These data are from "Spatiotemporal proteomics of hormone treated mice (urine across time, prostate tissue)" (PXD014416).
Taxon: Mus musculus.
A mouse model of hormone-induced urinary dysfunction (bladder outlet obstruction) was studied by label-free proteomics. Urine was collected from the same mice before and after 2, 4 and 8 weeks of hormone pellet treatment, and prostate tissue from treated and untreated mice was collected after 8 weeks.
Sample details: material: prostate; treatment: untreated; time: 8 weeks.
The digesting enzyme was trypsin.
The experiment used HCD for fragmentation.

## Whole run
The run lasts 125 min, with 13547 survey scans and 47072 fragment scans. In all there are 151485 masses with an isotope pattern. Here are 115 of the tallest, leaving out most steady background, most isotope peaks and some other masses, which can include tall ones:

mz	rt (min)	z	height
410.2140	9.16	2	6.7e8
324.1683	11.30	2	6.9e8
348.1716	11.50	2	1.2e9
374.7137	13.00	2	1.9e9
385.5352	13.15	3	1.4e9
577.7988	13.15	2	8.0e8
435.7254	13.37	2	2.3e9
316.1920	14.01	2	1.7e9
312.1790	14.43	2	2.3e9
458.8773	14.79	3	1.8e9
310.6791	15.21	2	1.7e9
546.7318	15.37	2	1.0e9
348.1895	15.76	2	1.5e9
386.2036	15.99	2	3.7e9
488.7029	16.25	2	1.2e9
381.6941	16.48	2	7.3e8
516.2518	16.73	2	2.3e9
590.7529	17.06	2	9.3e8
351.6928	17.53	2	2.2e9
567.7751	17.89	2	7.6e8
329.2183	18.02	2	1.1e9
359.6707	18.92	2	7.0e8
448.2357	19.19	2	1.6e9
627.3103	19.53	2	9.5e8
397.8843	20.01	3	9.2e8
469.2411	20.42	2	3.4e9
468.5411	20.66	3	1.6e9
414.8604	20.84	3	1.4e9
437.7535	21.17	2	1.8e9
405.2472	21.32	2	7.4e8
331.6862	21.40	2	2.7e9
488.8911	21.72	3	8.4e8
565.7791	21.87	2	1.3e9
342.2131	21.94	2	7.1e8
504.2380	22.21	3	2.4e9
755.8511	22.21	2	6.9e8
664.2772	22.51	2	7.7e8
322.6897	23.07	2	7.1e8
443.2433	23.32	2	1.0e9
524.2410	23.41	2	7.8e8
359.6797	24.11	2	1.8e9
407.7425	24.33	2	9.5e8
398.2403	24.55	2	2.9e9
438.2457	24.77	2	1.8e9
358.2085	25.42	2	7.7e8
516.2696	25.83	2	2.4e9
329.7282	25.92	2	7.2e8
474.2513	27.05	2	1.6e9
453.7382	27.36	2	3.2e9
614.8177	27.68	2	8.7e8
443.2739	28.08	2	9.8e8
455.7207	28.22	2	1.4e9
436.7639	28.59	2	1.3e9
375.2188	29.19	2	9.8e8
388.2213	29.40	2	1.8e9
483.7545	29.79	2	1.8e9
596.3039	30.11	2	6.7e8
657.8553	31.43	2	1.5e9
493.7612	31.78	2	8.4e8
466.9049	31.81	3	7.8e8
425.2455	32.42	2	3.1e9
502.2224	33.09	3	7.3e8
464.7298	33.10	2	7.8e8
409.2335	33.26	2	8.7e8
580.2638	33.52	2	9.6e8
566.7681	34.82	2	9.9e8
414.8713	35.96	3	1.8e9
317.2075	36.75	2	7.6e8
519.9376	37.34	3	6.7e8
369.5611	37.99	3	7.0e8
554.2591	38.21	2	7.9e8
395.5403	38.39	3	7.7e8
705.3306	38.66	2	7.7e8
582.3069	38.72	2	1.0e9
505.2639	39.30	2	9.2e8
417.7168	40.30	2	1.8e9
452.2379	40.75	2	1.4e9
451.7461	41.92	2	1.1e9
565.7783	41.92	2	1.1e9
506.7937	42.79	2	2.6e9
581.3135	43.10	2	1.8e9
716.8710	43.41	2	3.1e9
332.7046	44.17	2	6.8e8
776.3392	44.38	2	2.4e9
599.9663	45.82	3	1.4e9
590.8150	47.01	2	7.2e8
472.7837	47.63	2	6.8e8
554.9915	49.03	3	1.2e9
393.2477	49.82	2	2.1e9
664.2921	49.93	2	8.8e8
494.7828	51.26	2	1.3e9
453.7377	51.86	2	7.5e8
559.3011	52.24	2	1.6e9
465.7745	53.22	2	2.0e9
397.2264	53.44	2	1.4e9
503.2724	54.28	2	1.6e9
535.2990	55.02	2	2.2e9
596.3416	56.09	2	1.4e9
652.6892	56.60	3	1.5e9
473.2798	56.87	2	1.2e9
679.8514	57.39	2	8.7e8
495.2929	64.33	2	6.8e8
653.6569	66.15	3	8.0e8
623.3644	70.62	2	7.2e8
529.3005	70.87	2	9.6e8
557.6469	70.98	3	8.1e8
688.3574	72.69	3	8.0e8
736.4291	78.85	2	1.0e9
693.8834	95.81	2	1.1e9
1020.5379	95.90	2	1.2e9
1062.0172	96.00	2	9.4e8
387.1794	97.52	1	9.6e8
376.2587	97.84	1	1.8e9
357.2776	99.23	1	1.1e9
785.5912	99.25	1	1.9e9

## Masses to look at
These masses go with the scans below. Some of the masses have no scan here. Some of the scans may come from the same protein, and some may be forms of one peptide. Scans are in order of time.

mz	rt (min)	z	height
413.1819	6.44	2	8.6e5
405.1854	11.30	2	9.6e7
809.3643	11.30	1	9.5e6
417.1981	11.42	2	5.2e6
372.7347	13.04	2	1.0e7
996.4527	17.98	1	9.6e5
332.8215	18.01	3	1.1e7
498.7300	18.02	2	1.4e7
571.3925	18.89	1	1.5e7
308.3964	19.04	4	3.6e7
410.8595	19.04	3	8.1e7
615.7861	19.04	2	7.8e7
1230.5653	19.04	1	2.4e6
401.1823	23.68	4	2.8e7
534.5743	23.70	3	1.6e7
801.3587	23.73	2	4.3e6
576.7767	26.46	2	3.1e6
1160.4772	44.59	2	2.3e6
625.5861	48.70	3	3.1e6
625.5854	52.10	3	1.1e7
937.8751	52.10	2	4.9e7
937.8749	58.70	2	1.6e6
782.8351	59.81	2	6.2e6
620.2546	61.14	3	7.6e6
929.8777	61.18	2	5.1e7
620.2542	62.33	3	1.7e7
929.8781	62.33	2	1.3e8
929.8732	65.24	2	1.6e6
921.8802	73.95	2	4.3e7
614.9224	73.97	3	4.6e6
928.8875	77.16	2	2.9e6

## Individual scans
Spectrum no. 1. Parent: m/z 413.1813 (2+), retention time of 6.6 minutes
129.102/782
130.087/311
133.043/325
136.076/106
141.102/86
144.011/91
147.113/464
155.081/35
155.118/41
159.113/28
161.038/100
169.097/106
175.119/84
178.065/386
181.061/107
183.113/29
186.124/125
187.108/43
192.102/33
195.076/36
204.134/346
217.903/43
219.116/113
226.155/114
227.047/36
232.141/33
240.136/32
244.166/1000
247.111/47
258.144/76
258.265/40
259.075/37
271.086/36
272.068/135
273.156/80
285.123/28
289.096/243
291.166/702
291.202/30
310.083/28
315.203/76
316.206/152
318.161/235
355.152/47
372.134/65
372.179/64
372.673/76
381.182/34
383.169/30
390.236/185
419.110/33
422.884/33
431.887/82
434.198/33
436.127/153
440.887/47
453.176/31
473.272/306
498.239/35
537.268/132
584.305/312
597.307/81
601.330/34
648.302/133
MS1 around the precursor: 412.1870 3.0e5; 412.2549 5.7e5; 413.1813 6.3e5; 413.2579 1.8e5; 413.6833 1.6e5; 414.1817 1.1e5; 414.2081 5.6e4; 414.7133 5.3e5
Fragment annotation: 129.102: y1-H2O, 130.087: y1-NH3, 133.043: a1, 147.113: y1, 186.124: y2-H2O, 187.108: y2-NH3, 204.134: y2, 271.086: b2-H2O, 272.068: b2-NH3, 273.156: y3-H2O, 289.096: b2, 291.166: y3, 372.134: b3-CH4SO, 381.182: p-CH4SO 2+, 390.236: y4, 436.127: b3, 473.272: y5-CH4SO, 537.268: y5, 601.330: y6-CH4SO, 648.302: y6-NH3
What it could be:
  C[Carbamidomethyl]QM[Oxidation]VSGK: 99%
Source protein: Mucin-2 (Fcgbpl1, E9PVG8)

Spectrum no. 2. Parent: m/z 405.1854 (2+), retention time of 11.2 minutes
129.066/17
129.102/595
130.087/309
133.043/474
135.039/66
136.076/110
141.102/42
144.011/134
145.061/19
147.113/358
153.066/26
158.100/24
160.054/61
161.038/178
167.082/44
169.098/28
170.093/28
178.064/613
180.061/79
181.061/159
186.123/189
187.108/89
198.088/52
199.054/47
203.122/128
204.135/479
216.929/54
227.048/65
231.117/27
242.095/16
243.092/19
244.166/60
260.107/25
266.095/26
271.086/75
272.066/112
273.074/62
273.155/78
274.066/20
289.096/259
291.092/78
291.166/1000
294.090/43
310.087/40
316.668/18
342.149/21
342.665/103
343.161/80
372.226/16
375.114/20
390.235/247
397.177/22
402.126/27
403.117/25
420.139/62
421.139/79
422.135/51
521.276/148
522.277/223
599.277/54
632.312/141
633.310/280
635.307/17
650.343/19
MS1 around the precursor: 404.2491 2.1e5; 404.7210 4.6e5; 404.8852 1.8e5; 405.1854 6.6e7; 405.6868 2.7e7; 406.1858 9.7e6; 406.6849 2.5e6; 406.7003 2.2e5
Relative to scan 1, the neutral mass is about 15.99 Da lighter. The peaks in common include scan 1's b2, y1, y2, y3 and y4. Moved by the same mass: that scan's b3 to 420.139, y5 to 521.276.
Fragment annotation: 129.102: y1-H2O, 130.087: y1-NH3, 133.043: a1, 145.061: int(SG), 147.113: y1, 186.123: y2-H2O, 187.108: y2-NH3, 203.122: int(MV-CO), 204.135: y2, 231.117: int(MV), 260.107: int(QM), 271.086: b2-H2O, 272.066: b2-NH3, 273.155: y3-H2O, 289.096: b2, 291.166: y3, 372.226: y4-H2O, 390.235: y4, 402.126: b3-H2O, 420.139: b3, 521.276: y5, 632.312: y6-NH3
What it could be:
  C[Carbamidomethyl]QMVSGK: 99%
Source protein: Mucin-2 (Fcgbpl1, E9PVG8)

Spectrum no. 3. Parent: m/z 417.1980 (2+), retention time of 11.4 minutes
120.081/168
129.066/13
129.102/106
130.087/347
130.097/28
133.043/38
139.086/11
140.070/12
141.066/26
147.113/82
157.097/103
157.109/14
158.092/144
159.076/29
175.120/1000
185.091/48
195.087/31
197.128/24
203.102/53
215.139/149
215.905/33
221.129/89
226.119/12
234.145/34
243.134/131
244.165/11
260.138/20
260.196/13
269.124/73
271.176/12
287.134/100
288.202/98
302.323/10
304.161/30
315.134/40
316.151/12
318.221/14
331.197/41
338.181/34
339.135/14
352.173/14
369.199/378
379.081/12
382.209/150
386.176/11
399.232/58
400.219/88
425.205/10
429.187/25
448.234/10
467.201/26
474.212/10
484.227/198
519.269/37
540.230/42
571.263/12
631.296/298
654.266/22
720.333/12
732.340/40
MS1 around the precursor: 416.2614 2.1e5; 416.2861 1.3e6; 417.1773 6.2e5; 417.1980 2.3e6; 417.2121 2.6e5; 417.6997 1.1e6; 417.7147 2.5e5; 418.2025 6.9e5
Fragment annotation: 120.081: imm(F), 157.109: y1-H2O, 158.092: y1-NH3, 175.120: y1, 185.091: b2-H2O, 195.087: int(GH), 203.102: b2, 316.151: y5 2+, 352.173: y3-NH3, 369.199: y3, 467.201: y4-NH3, 484.227: y4, 631.296: y5, 732.340: y6
What it could be:
  TTFDGHR: 98%
Source protein: Mucin-2 (Fcgbpl1, E9PVG8)

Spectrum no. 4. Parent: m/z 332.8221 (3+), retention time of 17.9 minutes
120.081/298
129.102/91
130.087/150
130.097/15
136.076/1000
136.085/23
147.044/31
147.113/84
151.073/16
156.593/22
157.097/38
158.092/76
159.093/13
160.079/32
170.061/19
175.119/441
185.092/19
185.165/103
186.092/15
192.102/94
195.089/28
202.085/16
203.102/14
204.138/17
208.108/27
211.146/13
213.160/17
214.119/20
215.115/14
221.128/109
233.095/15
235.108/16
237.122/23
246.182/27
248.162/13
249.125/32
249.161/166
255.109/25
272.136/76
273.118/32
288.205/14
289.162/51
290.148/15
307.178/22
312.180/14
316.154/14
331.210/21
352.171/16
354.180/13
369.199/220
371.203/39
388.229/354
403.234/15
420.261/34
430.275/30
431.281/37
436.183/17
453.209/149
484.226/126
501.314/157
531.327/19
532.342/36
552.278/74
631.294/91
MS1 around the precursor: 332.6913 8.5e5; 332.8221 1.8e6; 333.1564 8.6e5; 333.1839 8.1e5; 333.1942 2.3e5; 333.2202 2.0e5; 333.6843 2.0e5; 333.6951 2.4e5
Compared with scan 3, this peptide measures about 163.06 Da heavier. Shared peaks include that scan's y1, y3, y4, y5 and y5 2+.
Fragment annotation: 120.081: imm(F), 136.076: imm(Y), 156.593: y2 2+, 158.092: y1-NH3, 175.119: y1, 185.092: int(TT-H2O), 195.089: int(GH), 203.102: int(TT), 221.128: int(TF-CO), 237.122: a2, 249.125: int(TF), 312.180: y2, 316.154: y5 2+, 352.171: y3-NH3, 369.199: y3, 484.226: y4, 631.294: y5
What it could be:
  YTTFDGHR: 98%
Source protein: Mucin-2 (Fcgbpl1, E9PVG8)

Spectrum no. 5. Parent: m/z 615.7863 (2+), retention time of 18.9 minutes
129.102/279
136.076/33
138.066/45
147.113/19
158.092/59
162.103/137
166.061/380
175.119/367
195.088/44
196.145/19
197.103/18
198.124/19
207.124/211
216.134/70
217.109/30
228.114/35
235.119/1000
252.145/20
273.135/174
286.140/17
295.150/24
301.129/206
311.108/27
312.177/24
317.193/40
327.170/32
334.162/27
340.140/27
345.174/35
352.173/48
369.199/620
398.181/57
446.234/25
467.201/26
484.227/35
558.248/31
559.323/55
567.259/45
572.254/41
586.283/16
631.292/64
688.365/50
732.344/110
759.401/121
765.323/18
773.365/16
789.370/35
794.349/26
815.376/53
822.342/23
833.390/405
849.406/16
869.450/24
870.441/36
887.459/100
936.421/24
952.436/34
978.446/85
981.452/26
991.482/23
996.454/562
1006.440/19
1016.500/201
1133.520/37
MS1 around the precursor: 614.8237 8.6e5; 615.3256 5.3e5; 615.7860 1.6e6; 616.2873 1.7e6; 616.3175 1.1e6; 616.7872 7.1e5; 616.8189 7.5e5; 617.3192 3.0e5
Compared with scan 4, the neutral mass is about 234.11 Da heavier. Recurring here: scan 4's y1, y2, y3, y4 and y5.
Fragment annotation: 136.076: imm(Y), 158.092: y1-NH3, 175.119: y1, 195.088: int(GH), 207.124: a2, 217.109: b2-H2O, 235.119: b2, 273.135: int(HY-CO), 295.150: y2-NH3, 301.129: int(HY), 312.177: y2, 352.173: y3-NH3, 369.199: y3, 398.181: b3, 467.201: y4-NH3, 484.227: y4, 558.248: y9-H2O 2+, 567.259: y9 2+, 631.292: y5, 732.344: y6, 815.376: y7-H2O, 833.390: y7, 978.446: y8-H2O, 996.454: y8, 1133.520: y9
What it could be:
  PHYTTFDGHR: 99%
Source protein: Mucin-2 (Fcgbpl1, E9PVG8)

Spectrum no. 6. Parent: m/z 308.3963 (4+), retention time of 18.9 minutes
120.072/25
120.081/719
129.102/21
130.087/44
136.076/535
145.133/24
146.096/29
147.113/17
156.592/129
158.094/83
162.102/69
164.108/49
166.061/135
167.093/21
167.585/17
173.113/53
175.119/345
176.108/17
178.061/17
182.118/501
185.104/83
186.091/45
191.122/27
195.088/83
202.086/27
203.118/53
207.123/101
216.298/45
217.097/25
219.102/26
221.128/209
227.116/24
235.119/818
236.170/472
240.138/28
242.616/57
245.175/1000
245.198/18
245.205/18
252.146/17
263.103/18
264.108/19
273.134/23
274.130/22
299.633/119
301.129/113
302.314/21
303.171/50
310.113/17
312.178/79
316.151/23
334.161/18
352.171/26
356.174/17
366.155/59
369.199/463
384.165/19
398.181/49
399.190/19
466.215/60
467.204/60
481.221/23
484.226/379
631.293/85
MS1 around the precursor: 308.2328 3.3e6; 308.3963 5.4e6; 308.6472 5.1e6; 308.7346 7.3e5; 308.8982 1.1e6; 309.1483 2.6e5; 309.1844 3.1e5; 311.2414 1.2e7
The same neutral mass as scan 5, at another charge and at about the same time. Shared peaks include that scan's b2, b3, y1, y2, y3, y4 and y5.
Fragment annotation: 120.081: imm(F), 136.076: imm(Y), 156.592: y2 2+, 158.094: y1-NH3, 167.093: int(GH-CO), 175.119: y1, 185.104: y3 2+, 195.088: int(GH), 207.123: a2, 235.119: b2, 242.616: y4 2+, 263.103: int(FD), 273.134: int(HY-CO), 301.129: int(HY), 310.113: int(DGH), 312.178: y2, 316.151: y5 2+, 352.171: y3-NH3, 369.199: y3, 398.181: b3, 466.215: y4-H2O, 467.204: y4-NH3, 481.221: b4-H2O, 484.226: y4, 631.293: y5
What it could be:
  PHYTTFDGHR: 99%
Source protein: Mucin-2 (Fcgbpl1, E9PVG8)

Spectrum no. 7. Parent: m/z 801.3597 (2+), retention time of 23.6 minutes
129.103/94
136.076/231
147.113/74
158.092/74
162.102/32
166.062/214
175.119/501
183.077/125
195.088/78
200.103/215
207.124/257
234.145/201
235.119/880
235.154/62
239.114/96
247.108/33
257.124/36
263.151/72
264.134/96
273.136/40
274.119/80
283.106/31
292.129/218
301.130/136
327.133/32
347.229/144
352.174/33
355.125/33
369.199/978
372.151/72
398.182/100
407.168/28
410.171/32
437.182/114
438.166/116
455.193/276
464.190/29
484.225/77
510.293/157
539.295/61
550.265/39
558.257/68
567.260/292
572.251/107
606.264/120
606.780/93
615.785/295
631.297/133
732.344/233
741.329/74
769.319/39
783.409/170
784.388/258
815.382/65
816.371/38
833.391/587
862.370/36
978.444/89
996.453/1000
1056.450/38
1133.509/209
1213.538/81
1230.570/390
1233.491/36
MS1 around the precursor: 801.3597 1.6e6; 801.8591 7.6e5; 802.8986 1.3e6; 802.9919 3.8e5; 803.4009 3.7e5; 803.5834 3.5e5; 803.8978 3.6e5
Relative to scan 5, the neutral mass is about 371.15 Da heavier. Shared peaks include scan 5's y3, y4, y5, y6, y7, y8, y9 and y9 2+. Shifted by that mass: scan 5's b2 to 606.264 (b6 here).
Fragment annotation: 136.076: imm(Y), 158.092: y1-NH3, 175.119: y1, 183.077: b2-NH3, 195.088: int(GH), 200.103: b2, 207.124: int(PH-CO), 235.119: int(PH), 239.114: b3-H2O, 257.124: b3, 273.136: int(HY-CO), 301.130: int(HY), 352.174: y3-NH3, 355.125: b4-NH3, 369.199: y3, 372.151: b4, 398.182: int(PHY), 407.168: int(GDPH), 484.225: y4, 558.257: y9-H2O 2+, 567.260: y9 2+, 606.264: b6, 606.780: y10-H2O 2+, 615.785: y10 2+, 631.297: y5, 732.344: y6, 815.382: y7-H2O, 816.371: y7-NH3, 833.391: y7, 978.444: y8-H2O, 996.453: y8, 1133.509: y9, 1213.538: y10-NH3, 1230.570: y10
What it could be:
  AQGDPHYTTFDGHR: 99%
Source protein: Mucin-2 (Fcgbpl1, E9PVG8)

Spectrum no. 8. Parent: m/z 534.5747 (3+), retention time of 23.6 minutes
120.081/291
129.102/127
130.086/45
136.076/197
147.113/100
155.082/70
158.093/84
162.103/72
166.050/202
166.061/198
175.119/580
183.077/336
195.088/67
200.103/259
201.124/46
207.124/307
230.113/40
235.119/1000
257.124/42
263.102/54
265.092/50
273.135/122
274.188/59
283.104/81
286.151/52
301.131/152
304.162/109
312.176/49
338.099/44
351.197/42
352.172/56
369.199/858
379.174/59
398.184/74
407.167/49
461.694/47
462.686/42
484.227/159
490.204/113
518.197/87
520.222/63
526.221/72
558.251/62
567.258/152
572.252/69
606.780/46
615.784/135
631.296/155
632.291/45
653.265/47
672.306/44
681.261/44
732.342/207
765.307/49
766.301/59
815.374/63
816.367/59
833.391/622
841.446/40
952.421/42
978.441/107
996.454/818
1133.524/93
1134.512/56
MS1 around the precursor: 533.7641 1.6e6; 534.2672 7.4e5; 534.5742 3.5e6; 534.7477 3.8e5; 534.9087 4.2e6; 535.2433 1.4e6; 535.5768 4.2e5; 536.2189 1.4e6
Same neutral mass as scan 7, in a different charge state and at about the same time. The peaks in common include scan 7's y3, y4, y5, y6, y7, y8, y9 2+ and y10 2+.
Fragment annotation: 120.081: imm(F), 136.076: imm(Y), 158.093: y1-NH3, 175.119: y1, 183.077: b2-NH3, 195.088: int(GH), 200.103: b2, 207.124: int(PH-CO), 235.119: int(PH), 257.124: b3, 263.102: int(FD), 273.135: int(HY-CO), 301.131: int(HY), 312.176: y2, 352.172: y3-NH3, 369.199: y3, 398.184: int(PHY), 407.167: int(GDPH), 484.227: y4, 558.251: y9-H2O 2+, 567.258: y9 2+, 606.780: y10-H2O 2+, 615.784: y10 2+, 631.296: y5, 732.342: y6, 815.374: y7-H2O, 816.367: y7-NH3, 833.391: y7, 978.441: y8-H2O, 996.454: y8
What it could be:
  AQGDPHYTTFDGHR: 99%
Source protein: Mucin-2 (Fcgbpl1, E9PVG8)

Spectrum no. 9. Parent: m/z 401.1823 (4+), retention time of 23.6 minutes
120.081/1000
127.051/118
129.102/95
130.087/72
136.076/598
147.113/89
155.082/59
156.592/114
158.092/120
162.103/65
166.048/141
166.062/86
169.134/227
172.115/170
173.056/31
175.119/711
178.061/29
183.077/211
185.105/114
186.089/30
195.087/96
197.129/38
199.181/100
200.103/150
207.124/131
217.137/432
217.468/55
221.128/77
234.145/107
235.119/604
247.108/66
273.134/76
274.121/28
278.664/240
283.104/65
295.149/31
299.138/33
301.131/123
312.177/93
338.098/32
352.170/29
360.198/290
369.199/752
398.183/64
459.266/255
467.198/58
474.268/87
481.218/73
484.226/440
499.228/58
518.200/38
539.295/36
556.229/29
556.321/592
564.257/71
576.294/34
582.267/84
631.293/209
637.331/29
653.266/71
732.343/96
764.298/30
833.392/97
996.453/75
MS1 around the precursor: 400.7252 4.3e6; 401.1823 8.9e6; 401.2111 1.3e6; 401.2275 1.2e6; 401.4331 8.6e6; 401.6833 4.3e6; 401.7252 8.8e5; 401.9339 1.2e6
The same neutral mass as scan 8, at another charge and at about the same time. Shared peaks include that scan's y1, y2, y3, y4, y5, y6, y7 and y8.
Fragment annotation: 120.081: imm(F), 136.076: imm(Y), 156.592: y2 2+, 158.092: y1-NH3, 173.056: int(GD), 175.119: y1, 183.077: b2-NH3, 185.105: y3 2+, 186.089: int(QG), 195.087: int(GH), 200.103: b2, 207.124: int(PH-CO), 235.119: int(PH), 273.134: int(HY-CO), 295.149: y2-NH3, 301.131: int(HY), 312.177: y2, 352.170: y3-NH3, 369.199: y3, 398.183: int(PHY), 467.198: y4-NH3, 484.226: y4, 499.228: int(PHYT), 631.293: y5, 732.343: y6, 833.392: y7, 996.453: y8
What it could be:
  AQGDPHYTTFDGHR: 99%
Source protein: Mucin-2 (Fcgbpl1, E9PVG8)

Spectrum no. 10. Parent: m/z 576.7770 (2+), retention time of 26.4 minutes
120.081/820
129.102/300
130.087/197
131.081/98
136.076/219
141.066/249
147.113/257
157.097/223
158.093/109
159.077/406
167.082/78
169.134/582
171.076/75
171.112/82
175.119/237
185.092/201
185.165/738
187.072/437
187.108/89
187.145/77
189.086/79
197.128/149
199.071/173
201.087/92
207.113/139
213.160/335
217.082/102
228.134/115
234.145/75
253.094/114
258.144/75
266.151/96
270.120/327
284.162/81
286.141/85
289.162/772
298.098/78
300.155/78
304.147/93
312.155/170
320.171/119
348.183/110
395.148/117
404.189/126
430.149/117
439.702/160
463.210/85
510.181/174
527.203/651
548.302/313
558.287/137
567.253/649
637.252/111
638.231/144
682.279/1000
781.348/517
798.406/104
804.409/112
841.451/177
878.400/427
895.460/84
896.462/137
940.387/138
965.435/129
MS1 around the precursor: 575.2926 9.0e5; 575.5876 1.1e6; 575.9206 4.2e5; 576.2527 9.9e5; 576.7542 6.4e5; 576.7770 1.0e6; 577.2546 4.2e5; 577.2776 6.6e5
Fragment annotation: 185.165: a2, 213.160: b2, 253.094: y2-NH3, 270.120: y2, 430.149: y3, 510.181: y4-NH3, 527.203: y4, 638.231: y5-NH3, 940.387: y8
What it could be:
  VLADVQPC[Carbamidomethyl]HN: 75%
Source protein: a variant or close relative of Mucin-2 (Fcgbpl1, E9PVG8), if the peptide is right

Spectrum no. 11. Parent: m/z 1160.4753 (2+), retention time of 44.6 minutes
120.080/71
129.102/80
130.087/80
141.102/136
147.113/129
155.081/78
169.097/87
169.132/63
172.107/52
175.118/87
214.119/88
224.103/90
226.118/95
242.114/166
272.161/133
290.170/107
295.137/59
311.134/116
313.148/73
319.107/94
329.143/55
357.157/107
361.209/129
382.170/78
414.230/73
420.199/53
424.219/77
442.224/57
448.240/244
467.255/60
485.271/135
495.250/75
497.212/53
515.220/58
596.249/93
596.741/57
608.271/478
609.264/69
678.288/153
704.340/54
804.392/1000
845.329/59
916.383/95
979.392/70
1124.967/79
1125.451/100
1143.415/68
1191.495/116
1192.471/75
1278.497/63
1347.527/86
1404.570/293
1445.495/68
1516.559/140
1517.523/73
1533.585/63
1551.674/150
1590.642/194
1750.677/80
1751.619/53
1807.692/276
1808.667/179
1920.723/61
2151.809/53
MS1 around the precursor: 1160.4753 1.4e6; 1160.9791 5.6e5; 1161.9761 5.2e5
Fragment annotation: 141.102: a2, 169.097: b2, 224.103: int(PGS-H2O), 226.118: b3, 242.114: int(PGS), 295.137: b4-H2O, 313.148: b4, 329.143: int(PGSS), 357.157: int(C[Carbamidomethyl]PV), 382.170: b5-H2O, 495.250: b6-H2O, 916.383: b10, 1347.527: y12, 1404.570: y13, 1516.559: y14-NH3, 1533.585: y14, 1590.642: y15, 1750.677: y16, 1807.692: y17
What it could be:
  APGSSLGC[Carbamidomethyl]GEGC[Carbamidomethyl]GPQGC[Carbamidomethyl]PVC[Carbamidomethyl]LAE: 90%
Source protein: a variant or close relative of Mucin-2 (Fcgbpl1, E9PVG8)

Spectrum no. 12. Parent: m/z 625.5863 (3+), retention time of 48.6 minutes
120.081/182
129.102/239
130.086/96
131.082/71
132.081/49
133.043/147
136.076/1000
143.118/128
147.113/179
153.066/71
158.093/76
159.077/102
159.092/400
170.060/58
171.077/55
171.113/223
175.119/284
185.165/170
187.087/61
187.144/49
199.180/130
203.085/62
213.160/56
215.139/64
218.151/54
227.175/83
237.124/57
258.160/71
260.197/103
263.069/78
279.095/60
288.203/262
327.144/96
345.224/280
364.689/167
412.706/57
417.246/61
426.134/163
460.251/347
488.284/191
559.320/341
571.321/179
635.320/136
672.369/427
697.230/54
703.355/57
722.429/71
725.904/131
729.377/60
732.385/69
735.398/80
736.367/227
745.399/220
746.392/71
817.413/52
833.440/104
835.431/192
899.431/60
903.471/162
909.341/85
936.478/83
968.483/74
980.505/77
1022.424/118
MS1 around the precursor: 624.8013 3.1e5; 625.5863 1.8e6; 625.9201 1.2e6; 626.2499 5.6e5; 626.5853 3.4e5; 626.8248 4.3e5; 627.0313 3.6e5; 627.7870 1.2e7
Fragment annotation: 133.043: imm(C(cam)), 136.076: imm(Y), 158.093: y1-NH3, 175.119: y1, 279.095: b2, 288.203: y2, 417.246: y3, 426.134: b3, 488.284: y4, 571.321: y5-CH4SO, 635.320: y5, 672.369: y6-CH4SO, 697.230: b6-H2O, 736.367: y6, 835.431: y7-CH4SO, 899.431: y7, 936.478: y8-CH4SO
What it could be:
  YDM[Oxidation]MGTC[Carbamidomethyl]TYTM[Oxidation]AELR: 90%
  YDMM[Oxidation]GTC[Carbamidomethyl]TYTM[Oxidation]AELR: 5%
The site of the modification is ambiguous.
Source protein: Mucin-2 (Fcgbpl1, E9PVG8)

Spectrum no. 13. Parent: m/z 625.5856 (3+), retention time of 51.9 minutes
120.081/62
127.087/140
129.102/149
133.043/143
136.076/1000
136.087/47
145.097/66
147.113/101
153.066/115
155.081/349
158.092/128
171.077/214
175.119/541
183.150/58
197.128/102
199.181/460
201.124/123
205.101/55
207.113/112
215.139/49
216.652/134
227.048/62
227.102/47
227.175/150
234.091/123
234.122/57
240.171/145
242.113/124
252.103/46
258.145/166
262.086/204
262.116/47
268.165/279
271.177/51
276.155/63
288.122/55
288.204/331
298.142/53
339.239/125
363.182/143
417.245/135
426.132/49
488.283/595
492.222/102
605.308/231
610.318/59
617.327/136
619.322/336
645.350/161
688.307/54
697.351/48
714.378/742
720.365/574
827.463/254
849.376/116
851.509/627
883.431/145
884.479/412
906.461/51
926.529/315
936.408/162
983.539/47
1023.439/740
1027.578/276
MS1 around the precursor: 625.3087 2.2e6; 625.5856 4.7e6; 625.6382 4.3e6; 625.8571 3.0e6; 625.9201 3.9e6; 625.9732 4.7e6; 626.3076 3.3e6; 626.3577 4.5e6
The same precursor as scan 12, but 3 min later. A modification may sit on another residue here, which would move the fragments between the two sites. Recurring here: that scan's b3, y1, y2, y3 and y4.
Fragment annotation: 133.043: imm(C(cam)), 136.076: imm(Y), 158.092: y1-NH3, 175.119: y1, 271.177: y2-NH3, 288.204: y2, 417.245: y3, 426.132: b3, 488.283: y4, 619.322: y5, 720.365: y6, 883.431: y7
What it could be:
  YDM[Oxidation]M[Oxidation]GTC[Carbamidomethyl]TYTMAELR: 99%
Source protein: Mucin-2 (Fcgbpl1, E9PVG8)
Further peaks fit a co-eluting peptide: TC[Carbamidomethyl]AYTNHTVLPEALER (3+, m/z 625.64): 262.086: b2, 617.327: y5, 714.378: y6, 827.463: y7, 926.529: y8, 1027.578: y9

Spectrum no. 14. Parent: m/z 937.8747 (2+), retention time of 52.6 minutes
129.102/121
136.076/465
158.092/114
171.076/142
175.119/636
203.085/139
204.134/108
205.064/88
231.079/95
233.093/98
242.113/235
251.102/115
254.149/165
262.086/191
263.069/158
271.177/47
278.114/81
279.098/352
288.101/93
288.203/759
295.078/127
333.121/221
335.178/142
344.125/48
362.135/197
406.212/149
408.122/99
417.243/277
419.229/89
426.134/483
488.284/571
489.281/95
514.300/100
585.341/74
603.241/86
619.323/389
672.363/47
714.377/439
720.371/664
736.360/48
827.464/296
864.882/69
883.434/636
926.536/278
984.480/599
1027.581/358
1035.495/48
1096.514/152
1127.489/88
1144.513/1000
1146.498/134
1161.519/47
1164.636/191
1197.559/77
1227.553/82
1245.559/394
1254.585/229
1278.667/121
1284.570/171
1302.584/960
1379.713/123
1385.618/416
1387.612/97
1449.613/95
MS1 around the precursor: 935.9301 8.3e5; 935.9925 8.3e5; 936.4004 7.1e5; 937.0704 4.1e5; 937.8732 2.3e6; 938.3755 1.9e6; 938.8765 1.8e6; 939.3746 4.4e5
Same neutral mass as scan 13, at another charge. Recurring here: scan 13's b3, y1, y2, y3, y4, y5, y6 and y7.
Fragment annotation: 136.076: imm(Y), 158.092: y1-NH3, 175.119: y1, 203.085: int(MA), 205.064: int(M[Oxidation]G), 233.093: int(TM), 251.102: a2, 262.086: int(TC[Carbamidomethyl]), 263.069: int(DM[Oxidation]), 271.177: y2-NH3, 279.098: b2, 288.203: y2, 295.078: int(M[Oxidation]M[Oxidation]), 362.135: b3-CH4SO, 408.122: b3-H2O, 417.243: y3, 426.134: b3, 488.284: y4, 619.323: y5, 720.371: y6, 883.434: y7, 984.480: y8, 1127.489: y9-NH3, 1144.513: y9, 1227.553: y10-H2O, 1245.559: y10, 1284.570: y11-H2O, 1302.584: y11, 1385.618: y12-CH4SO, 1449.613: y12
What it could be:
  YDM[Oxidation]M[Oxidation]GTC[Carbamidomethyl]TYTMAELR: 99%
Source protein: Mucin-2 (Fcgbpl1, E9PVG8)

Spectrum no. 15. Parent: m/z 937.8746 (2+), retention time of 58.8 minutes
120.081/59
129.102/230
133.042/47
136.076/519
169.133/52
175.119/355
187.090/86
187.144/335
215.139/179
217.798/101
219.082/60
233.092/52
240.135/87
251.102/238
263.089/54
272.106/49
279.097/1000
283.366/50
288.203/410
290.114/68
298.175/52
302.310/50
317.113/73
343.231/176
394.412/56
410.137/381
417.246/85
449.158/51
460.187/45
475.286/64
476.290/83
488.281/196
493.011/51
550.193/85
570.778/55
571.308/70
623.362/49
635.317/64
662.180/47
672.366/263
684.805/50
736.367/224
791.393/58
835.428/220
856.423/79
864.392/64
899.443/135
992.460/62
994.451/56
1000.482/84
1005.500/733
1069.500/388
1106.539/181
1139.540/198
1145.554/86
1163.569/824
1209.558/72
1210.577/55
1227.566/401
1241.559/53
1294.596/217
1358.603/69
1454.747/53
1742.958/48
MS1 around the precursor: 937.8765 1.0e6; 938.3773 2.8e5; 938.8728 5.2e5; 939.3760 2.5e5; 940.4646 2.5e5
Same precursor as scan 14, but 6 min later. A modification may sit on another residue here, which would move the fragments between the two sites. Shared peaks include that scan's b2, y1, y2, y3 and y4.
Fragment annotation: 133.042: imm(C(cam)), 136.076: imm(Y), 175.119: y1, 251.102: a2, 279.097: b2, 288.203: y2, 410.137: b3, 417.246: y3, 488.281: y4, 550.193: b5-CH4SO, 635.317: y5, 672.366: y6-CH4SO, 736.367: y6, 835.428: y7-CH4SO, 1000.482: y8
What it could be:
  YDMM[Oxidation]GTC[Carbamidomethyl]TYTM[Oxidation]AELR: 98%
Source protein: Mucin-2 (Fcgbpl1, E9PVG8)

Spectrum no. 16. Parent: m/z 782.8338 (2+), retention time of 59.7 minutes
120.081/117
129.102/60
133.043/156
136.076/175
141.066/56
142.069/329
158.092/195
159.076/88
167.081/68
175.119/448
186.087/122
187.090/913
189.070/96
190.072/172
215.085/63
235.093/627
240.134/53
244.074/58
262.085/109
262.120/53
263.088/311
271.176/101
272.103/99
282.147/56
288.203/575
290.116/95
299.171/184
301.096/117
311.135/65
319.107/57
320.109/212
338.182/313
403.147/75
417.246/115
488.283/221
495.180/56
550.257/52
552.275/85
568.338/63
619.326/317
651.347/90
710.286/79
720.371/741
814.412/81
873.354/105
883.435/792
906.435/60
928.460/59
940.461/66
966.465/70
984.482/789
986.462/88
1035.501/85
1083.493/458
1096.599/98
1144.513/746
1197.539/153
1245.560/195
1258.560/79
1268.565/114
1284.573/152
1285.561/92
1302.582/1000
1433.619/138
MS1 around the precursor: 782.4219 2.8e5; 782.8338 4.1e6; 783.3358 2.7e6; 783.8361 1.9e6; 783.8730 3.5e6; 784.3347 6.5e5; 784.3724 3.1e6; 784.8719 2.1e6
Relative to scan 15, this peptide measures about 310.08 Da lighter. The peaks in common include scan 15's y1, y2, y3 and y4.
Fragment annotation: 133.043: imm(C(cam)), 136.076: imm(Y), 141.066: int(GT-H2O), 158.092: y1-NH3, 159.076: int(GT), 175.119: y1, 189.070: int(MG), 235.093: a2, 244.074: int(TC[Carbamidomethyl]-H2O), 262.085: int(TC[Carbamidomethyl]), 263.088: b2, 271.176: y2-NH3, 288.203: y2, 290.116: int(MGT), 301.096: int(GTC[Carbamidomethyl]-H2O), 319.107: int(GTC[Carbamidomethyl]), 320.109: b3, 403.147: b4-H2O, 417.246: y3, 488.283: y4, 619.326: y5, 720.371: y6, 883.435: y7, 966.465: y8-H2O, 984.482: y8, 1144.513: y9, 1245.560: y10, 1284.573: y11-H2O, 1285.561: y11-NH3, 1302.582: y11, 1433.619: y12
What it could be:
  MMGTC[Carbamidomethyl]TYTMAELR: 99%
Source protein: Mucin-2 (Fcgbpl1, E9PVG8)

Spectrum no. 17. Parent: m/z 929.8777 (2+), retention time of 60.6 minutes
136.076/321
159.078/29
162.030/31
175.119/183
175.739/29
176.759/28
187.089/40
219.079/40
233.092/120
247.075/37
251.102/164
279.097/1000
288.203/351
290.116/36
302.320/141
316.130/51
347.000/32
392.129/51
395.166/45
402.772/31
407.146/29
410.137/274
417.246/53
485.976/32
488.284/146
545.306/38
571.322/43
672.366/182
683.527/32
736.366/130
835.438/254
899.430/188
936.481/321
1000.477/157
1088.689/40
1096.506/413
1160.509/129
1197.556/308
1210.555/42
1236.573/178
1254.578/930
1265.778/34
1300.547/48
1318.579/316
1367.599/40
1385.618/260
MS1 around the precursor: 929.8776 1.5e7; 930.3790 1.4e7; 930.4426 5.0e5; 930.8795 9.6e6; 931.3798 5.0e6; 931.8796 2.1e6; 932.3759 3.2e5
Relative to scan 15, the neutral mass is about 15.99 Da lighter. The peaks in common include that scan's b2, b3, y1, y2, y3, y4, y6 and y8.
Fragment annotation: 136.076: imm(Y), 159.078: int(GT), 175.119: y1, 219.079: int(M[Oxidation]A), 247.075: int(DM), 251.102: a2, 279.097: b2, 288.203: y2, 290.116: int(MGT), 392.129: b3-H2O, 410.137: b3, 417.246: y3, 488.284: y4, 571.322: y5-CH4SO, 672.366: y6-CH4SO, 736.366: y6, 835.438: y7-CH4SO, 899.430: y7, 936.481: y8-CH4SO, 1000.477: y8, 1096.506: y9-CH4SO, 1160.509: y9, 1197.556: y10-CH4SO, 1254.578: y11-CH4SO, 1318.579: y11, 1385.618: y12-CH4SO
What it could be:
  YDMMGTC[Carbamidomethyl]TYTM[Oxidation]AELR: 99%
Source protein: Mucin-2 (Fcgbpl1, E9PVG8)

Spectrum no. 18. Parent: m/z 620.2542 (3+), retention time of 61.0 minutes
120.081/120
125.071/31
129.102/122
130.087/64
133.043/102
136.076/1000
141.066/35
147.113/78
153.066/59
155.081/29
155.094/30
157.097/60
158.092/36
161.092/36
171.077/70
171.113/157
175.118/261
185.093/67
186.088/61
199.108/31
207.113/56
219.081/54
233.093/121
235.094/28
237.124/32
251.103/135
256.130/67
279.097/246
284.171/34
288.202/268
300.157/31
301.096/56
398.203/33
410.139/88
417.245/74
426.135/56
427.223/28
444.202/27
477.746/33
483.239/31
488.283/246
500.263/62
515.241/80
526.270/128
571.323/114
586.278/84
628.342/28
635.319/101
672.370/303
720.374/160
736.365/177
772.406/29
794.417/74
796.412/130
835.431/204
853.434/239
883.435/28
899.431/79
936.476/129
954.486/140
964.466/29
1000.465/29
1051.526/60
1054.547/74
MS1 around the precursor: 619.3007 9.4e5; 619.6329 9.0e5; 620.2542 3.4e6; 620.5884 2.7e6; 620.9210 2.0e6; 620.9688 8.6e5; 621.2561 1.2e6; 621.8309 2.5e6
The same neutral mass as scan 17, in a different charge state and at about the same time. The peaks in common include scan 17's b3, y1, y2, y3, y4, y6, y7 and y8.
Fragment annotation: 133.043: imm(C(cam)), 136.076: imm(Y), 158.092: y1-NH3, 175.118: y1, 219.081: int(M[Oxidation]A), 251.103: a2, 279.097: b2, 288.202: y2, 410.139: b3, 417.245: y3, 488.283: y4, 571.323: y5-CH4SO, 635.319: y5, 672.370: y6-CH4SO, 736.365: y6, 835.431: y7-CH4SO, 899.431: y7, 936.476: y8-CH4SO, 1000.465: y8
What it could be:
  YDMMGTC[Carbamidomethyl]TYTM[Oxidation]AELR: 99%
Source protein: Mucin-2 (Fcgbpl1, E9PVG8)

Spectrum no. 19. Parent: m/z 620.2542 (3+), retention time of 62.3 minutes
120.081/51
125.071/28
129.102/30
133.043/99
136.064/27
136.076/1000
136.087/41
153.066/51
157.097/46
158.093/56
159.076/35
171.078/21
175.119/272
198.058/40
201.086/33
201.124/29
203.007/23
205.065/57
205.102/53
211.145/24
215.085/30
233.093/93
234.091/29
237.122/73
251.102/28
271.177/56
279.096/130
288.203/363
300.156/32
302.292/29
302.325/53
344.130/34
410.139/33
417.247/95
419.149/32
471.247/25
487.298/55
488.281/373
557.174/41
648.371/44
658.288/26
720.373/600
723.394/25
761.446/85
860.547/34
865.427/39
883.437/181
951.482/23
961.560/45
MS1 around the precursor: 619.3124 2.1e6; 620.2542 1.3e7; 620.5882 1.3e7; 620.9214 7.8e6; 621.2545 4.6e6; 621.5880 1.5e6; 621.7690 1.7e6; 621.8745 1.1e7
Same precursor as scan 18. A modification may sit on another residue here, which would move the fragments between the two sites. Recurring here: scan 18's b2, b3, y1, y2, y3 and y4.
Fragment annotation: 133.043: imm(C(cam)), 136.076: imm(Y), 158.093: y1-NH3, 159.076: int(GT), 175.119: y1, 201.086: int(AE), 205.065: int(M[Oxidation]G), 205.102: int(TM-CO), 215.085: int(TM-H2O), 233.093: int(TM), 251.102: a2, 271.177: y2-NH3, 279.096: b2, 288.203: y2, 410.139: b3, 417.247: y3, 488.281: y4, 557.174: b4, 720.373: y6, 865.427: y7-H2O, 883.437: y7
What it could be:
  YDMM[Oxidation]GTC[Carbamidomethyl]TYTMAELR: 95%
Source protein: Mucin-2 (Fcgbpl1, E9PVG8)

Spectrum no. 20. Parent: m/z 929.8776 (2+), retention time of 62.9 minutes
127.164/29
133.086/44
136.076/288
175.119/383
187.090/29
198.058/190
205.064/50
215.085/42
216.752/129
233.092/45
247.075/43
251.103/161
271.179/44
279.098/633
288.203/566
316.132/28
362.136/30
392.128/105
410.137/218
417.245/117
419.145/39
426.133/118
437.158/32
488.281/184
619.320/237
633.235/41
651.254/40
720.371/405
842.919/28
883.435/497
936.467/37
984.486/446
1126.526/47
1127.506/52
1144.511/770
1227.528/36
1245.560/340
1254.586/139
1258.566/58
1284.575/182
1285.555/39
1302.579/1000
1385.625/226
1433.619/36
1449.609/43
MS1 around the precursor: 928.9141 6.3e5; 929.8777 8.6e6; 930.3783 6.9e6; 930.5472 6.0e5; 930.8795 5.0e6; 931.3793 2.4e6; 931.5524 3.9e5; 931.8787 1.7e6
Same neutral mass as scan 18, at another charge, but 2 min later. A modification may sit on another residue here, which would move the fragments between the two sites. The peaks in common include scan 18's b2, b3, y1, y2, y3 and y4.
Fragment annotation: 136.076: imm(Y), 175.119: y1, 205.064: int(M[Oxidation]G), 247.075: int(DM), 251.103: a2, 271.179: y2-NH3, 279.098: b2, 288.203: y2, 392.128: b3-H2O, 410.137: b3, 417.245: y3, 488.281: y4, 619.320: y5, 720.371: y6, 883.435: y7, 984.486: y8, 1144.511: y9, 1245.560: y10, 1284.575: y11-H2O, 1285.555: y11-NH3, 1302.579: y11, 1385.625: y12-CH4SO, 1449.609: y12
What it could be:
  YDMM[Oxidation]GTC[Carbamidomethyl]TYTMAELR: 95%
Source protein: Mucin-2 (Fcgbpl1, E9PVG8)

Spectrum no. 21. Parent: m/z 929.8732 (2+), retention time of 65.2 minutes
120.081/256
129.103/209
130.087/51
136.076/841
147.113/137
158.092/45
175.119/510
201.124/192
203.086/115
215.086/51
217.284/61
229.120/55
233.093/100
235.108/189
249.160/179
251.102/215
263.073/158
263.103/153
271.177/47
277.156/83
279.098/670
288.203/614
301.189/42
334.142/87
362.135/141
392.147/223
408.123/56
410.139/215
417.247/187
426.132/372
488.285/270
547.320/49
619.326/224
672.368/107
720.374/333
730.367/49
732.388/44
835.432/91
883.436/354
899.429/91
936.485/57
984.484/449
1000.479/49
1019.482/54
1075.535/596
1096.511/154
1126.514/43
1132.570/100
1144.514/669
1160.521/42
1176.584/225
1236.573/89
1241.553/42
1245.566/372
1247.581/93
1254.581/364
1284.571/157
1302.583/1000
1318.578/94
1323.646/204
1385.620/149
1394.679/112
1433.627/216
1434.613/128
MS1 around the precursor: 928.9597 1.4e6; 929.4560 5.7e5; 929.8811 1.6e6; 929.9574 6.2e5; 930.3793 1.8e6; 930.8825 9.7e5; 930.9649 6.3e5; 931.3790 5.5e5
The same precursor as scan 20, but 2 min later. A modification may sit on another residue here, which would move the fragments between the two sites. The peaks in common include scan 20's y4, y5, y6, y7, y8, y9, y10 and y11.
Fragment annotation: 136.076: imm(Y), 158.092: y1-NH3, 175.119: y1, 203.086: int(MA), 251.102: a2, 263.073: int(DM[Oxidation]), 271.177: y2-NH3, 279.098: b2, 288.203: y2, 362.135: b3-CH4SO, 408.123: b3-H2O, 417.247: y3, 426.132: b3, 488.285: y4, 619.326: y5, 720.374: y6, 883.436: y7, 984.484: y8, 1126.514: y9-H2O, 1144.514: y9, 1245.566: y10, 1284.571: y11-H2O, 1302.583: y11, 1433.627: y12
What it could be:
  YDM[Oxidation]MGTC[Carbamidomethyl]TYTMAELR: 98%
Source protein: Mucin-2 (Fcgbpl1, E9PVG8)

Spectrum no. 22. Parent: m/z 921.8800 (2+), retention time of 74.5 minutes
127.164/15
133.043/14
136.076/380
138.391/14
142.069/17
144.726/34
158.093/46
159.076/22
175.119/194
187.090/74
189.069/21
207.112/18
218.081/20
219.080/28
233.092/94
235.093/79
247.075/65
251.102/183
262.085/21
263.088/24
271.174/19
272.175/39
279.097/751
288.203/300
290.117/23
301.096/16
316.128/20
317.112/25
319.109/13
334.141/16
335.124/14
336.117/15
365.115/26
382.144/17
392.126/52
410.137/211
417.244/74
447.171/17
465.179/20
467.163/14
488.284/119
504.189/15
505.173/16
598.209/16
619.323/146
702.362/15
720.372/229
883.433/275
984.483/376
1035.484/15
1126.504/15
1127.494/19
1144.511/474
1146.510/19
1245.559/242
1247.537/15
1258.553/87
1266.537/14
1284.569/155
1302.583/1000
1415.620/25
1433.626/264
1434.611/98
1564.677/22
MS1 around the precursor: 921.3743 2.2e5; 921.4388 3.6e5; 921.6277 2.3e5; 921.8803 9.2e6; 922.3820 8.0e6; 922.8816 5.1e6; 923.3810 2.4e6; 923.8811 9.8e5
Compared with scan 21, this peptide measures about 15.99 Da lighter. Recurring here: that scan's y5, y6, y7, y8, y9, y10, y11 and y12. Shifted by that mass: that scan's b3 to 410.137.
Fragment annotation: 133.043: imm(C(cam)), 136.076: imm(Y), 158.093: y1-NH3, 159.076: int(GT), 175.119: y1, 189.069: int(MG), 219.080: int(DM-CO), 235.093: int(MM-CO), 247.075: int(DM), 251.102: a2, 262.085: int(TC[Carbamidomethyl]), 263.088: int(MM), 271.174: y2-NH3, 279.097: b2, 288.203: y2, 290.117: int(MGT), 301.096: int(GTC[Carbamidomethyl]-H2O), 319.109: int(GTC[Carbamidomethyl]), 382.144: a3, 392.126: b3-H2O, 410.137: b3, 417.244: y3, 488.284: y4, 619.323: y5, 702.362: y6-H2O, 720.372: y6, 883.433: y7, 984.483: y8, 1126.504: y9-H2O, 1127.494: y9-NH3, 1144.511: y9, 1245.559: y10, 1284.569: y11-H2O, 1302.583: y11, 1415.620: y12-H2O, 1433.626: y12, 1564.677: y13
What it could be:
  YDMMGTC[Carbamidomethyl]TYTMAELR: 99%
Source protein: Mucin-2 (Fcgbpl1, E9PVG8)

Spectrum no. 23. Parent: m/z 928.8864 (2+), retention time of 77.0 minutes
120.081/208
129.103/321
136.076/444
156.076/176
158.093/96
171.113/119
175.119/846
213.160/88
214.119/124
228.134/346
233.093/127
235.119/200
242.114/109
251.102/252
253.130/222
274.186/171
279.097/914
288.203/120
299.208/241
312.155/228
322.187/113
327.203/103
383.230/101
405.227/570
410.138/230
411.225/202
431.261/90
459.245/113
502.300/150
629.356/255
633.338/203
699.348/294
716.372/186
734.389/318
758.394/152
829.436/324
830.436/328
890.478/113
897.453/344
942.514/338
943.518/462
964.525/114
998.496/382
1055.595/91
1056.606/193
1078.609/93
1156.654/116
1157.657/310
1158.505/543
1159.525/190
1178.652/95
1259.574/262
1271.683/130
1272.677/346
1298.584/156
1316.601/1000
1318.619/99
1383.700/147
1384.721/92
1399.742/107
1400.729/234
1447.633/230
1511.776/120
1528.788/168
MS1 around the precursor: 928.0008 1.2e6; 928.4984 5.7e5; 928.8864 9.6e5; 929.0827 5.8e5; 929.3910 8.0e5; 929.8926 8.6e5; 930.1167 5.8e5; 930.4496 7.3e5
Relative to scan 22, the neutral mass is about 14.01 Da heavier. Shared peaks include that scan's b2, b3, y1 and y2. Shifted by that mass: scan 22's y3 to 431.261, y4 to 502.300, y5 to 633.338, y6 to 734.389, y7 to 897.453.
Fragment annotation: 136.076: imm(Y), 158.093: y1-NH3, 175.119: y1, 251.102: a2, 279.097: b2, 288.203: y2, 410.138: b3, 431.261: y3, 502.300: y4, 633.338: y5, 716.372: y6-H2O, 734.389: y6, 897.453: y7, 998.496: y8, 1259.574: y10, 1298.584: y11-H2O, 1316.601: y11, 1447.633: y12
What it could be:
  YDMMGTC[Carbamidomethyl]TYTMAE[Methyl]LR: 90%
Source protein: Mucin-2 (Fcgbpl1, E9PVG8)

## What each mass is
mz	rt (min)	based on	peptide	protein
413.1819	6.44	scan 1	C[Carbamidomethyl]QM[Oxidation]VSGK	Fcgbpl1
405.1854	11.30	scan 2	C[Carbamidomethyl]QMVSGK	Fcgbpl1
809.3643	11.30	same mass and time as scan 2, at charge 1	C[Carbamidomethyl]QMVSGK	Fcgbpl1
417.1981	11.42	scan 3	TTFDGHR	Fcgbpl1
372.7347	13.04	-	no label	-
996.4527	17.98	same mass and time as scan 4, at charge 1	YTTFDGHR	Fcgbpl1
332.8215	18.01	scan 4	YTTFDGHR	Fcgbpl1
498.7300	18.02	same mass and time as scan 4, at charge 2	YTTFDGHR	Fcgbpl1
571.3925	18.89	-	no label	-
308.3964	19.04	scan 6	PHYTTFDGHR	Fcgbpl1
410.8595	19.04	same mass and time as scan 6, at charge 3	PHYTTFDGHR	Fcgbpl1
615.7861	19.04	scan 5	PHYTTFDGHR	Fcgbpl1
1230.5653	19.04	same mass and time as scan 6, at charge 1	PHYTTFDGHR	Fcgbpl1
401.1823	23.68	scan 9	AQGDPHYTTFDGHR	Fcgbpl1
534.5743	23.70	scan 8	AQGDPHYTTFDGHR	Fcgbpl1
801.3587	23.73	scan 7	AQGDPHYTTFDGHR	Fcgbpl1
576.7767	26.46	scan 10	VLADVQPC[Carbamidomethyl]HN (uncertain)	a variant or close relative of Fcgbpl1, if the peptide is right
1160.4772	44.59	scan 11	APGSSLGC[Carbamidomethyl]GEGC[Carbamidomethyl]GPQGC[Carbamidomethyl]PVC[Carbamidomethyl]LAE	a variant or close relative of Fcgbpl1
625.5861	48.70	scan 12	YDM[Oxidation]MGTC[Carbamidomethyl]TYTM[Oxidation]AELR (site uncertain)	Fcgbpl1
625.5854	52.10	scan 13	YDM[Oxidation]M[Oxidation]GTC[Carbamidomethyl]TYTMAELR	Fcgbpl1
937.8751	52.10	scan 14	YDM[Oxidation]M[Oxidation]GTC[Carbamidomethyl]TYTMAELR	Fcgbpl1
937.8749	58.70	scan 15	YDMM[Oxidation]GTC[Carbamidomethyl]TYTM[Oxidation]AELR	Fcgbpl1
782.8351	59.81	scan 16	MMGTC[Carbamidomethyl]TYTMAELR	Fcgbpl1
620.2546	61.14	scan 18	YDMMGTC[Carbamidomethyl]TYTM[Oxidation]AELR	Fcgbpl1
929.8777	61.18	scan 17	YDMMGTC[Carbamidomethyl]TYTM[Oxidation]AELR	Fcgbpl1
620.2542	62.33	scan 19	YDMM[Oxidation]GTC[Carbamidomethyl]TYTMAELR	Fcgbpl1
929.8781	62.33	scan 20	YDMM[Oxidation]GTC[Carbamidomethyl]TYTMAELR	Fcgbpl1
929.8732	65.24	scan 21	YDM[Oxidation]MGTC[Carbamidomethyl]TYTMAELR	Fcgbpl1
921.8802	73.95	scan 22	YDMMGTC[Carbamidomethyl]TYTMAELR	Fcgbpl1
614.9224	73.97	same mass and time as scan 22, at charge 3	YDMMGTC[Carbamidomethyl]TYTMAELR	Fcgbpl1
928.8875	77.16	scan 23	YDMMGTC[Carbamidomethyl]TYTMAE[Methyl]LR	Fcgbpl1

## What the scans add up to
- Scans 1, 2, 3, 4, 5, 6, 7, 8, 9, 11, 12, 13, 14, 15, 16, 17, 18, 19, 20, 21, 22 and 23: 8 peptides of Mucin-2 (Fcgbpl1, E9PVG8) or of its close relatives. Scan 10 may belong here too.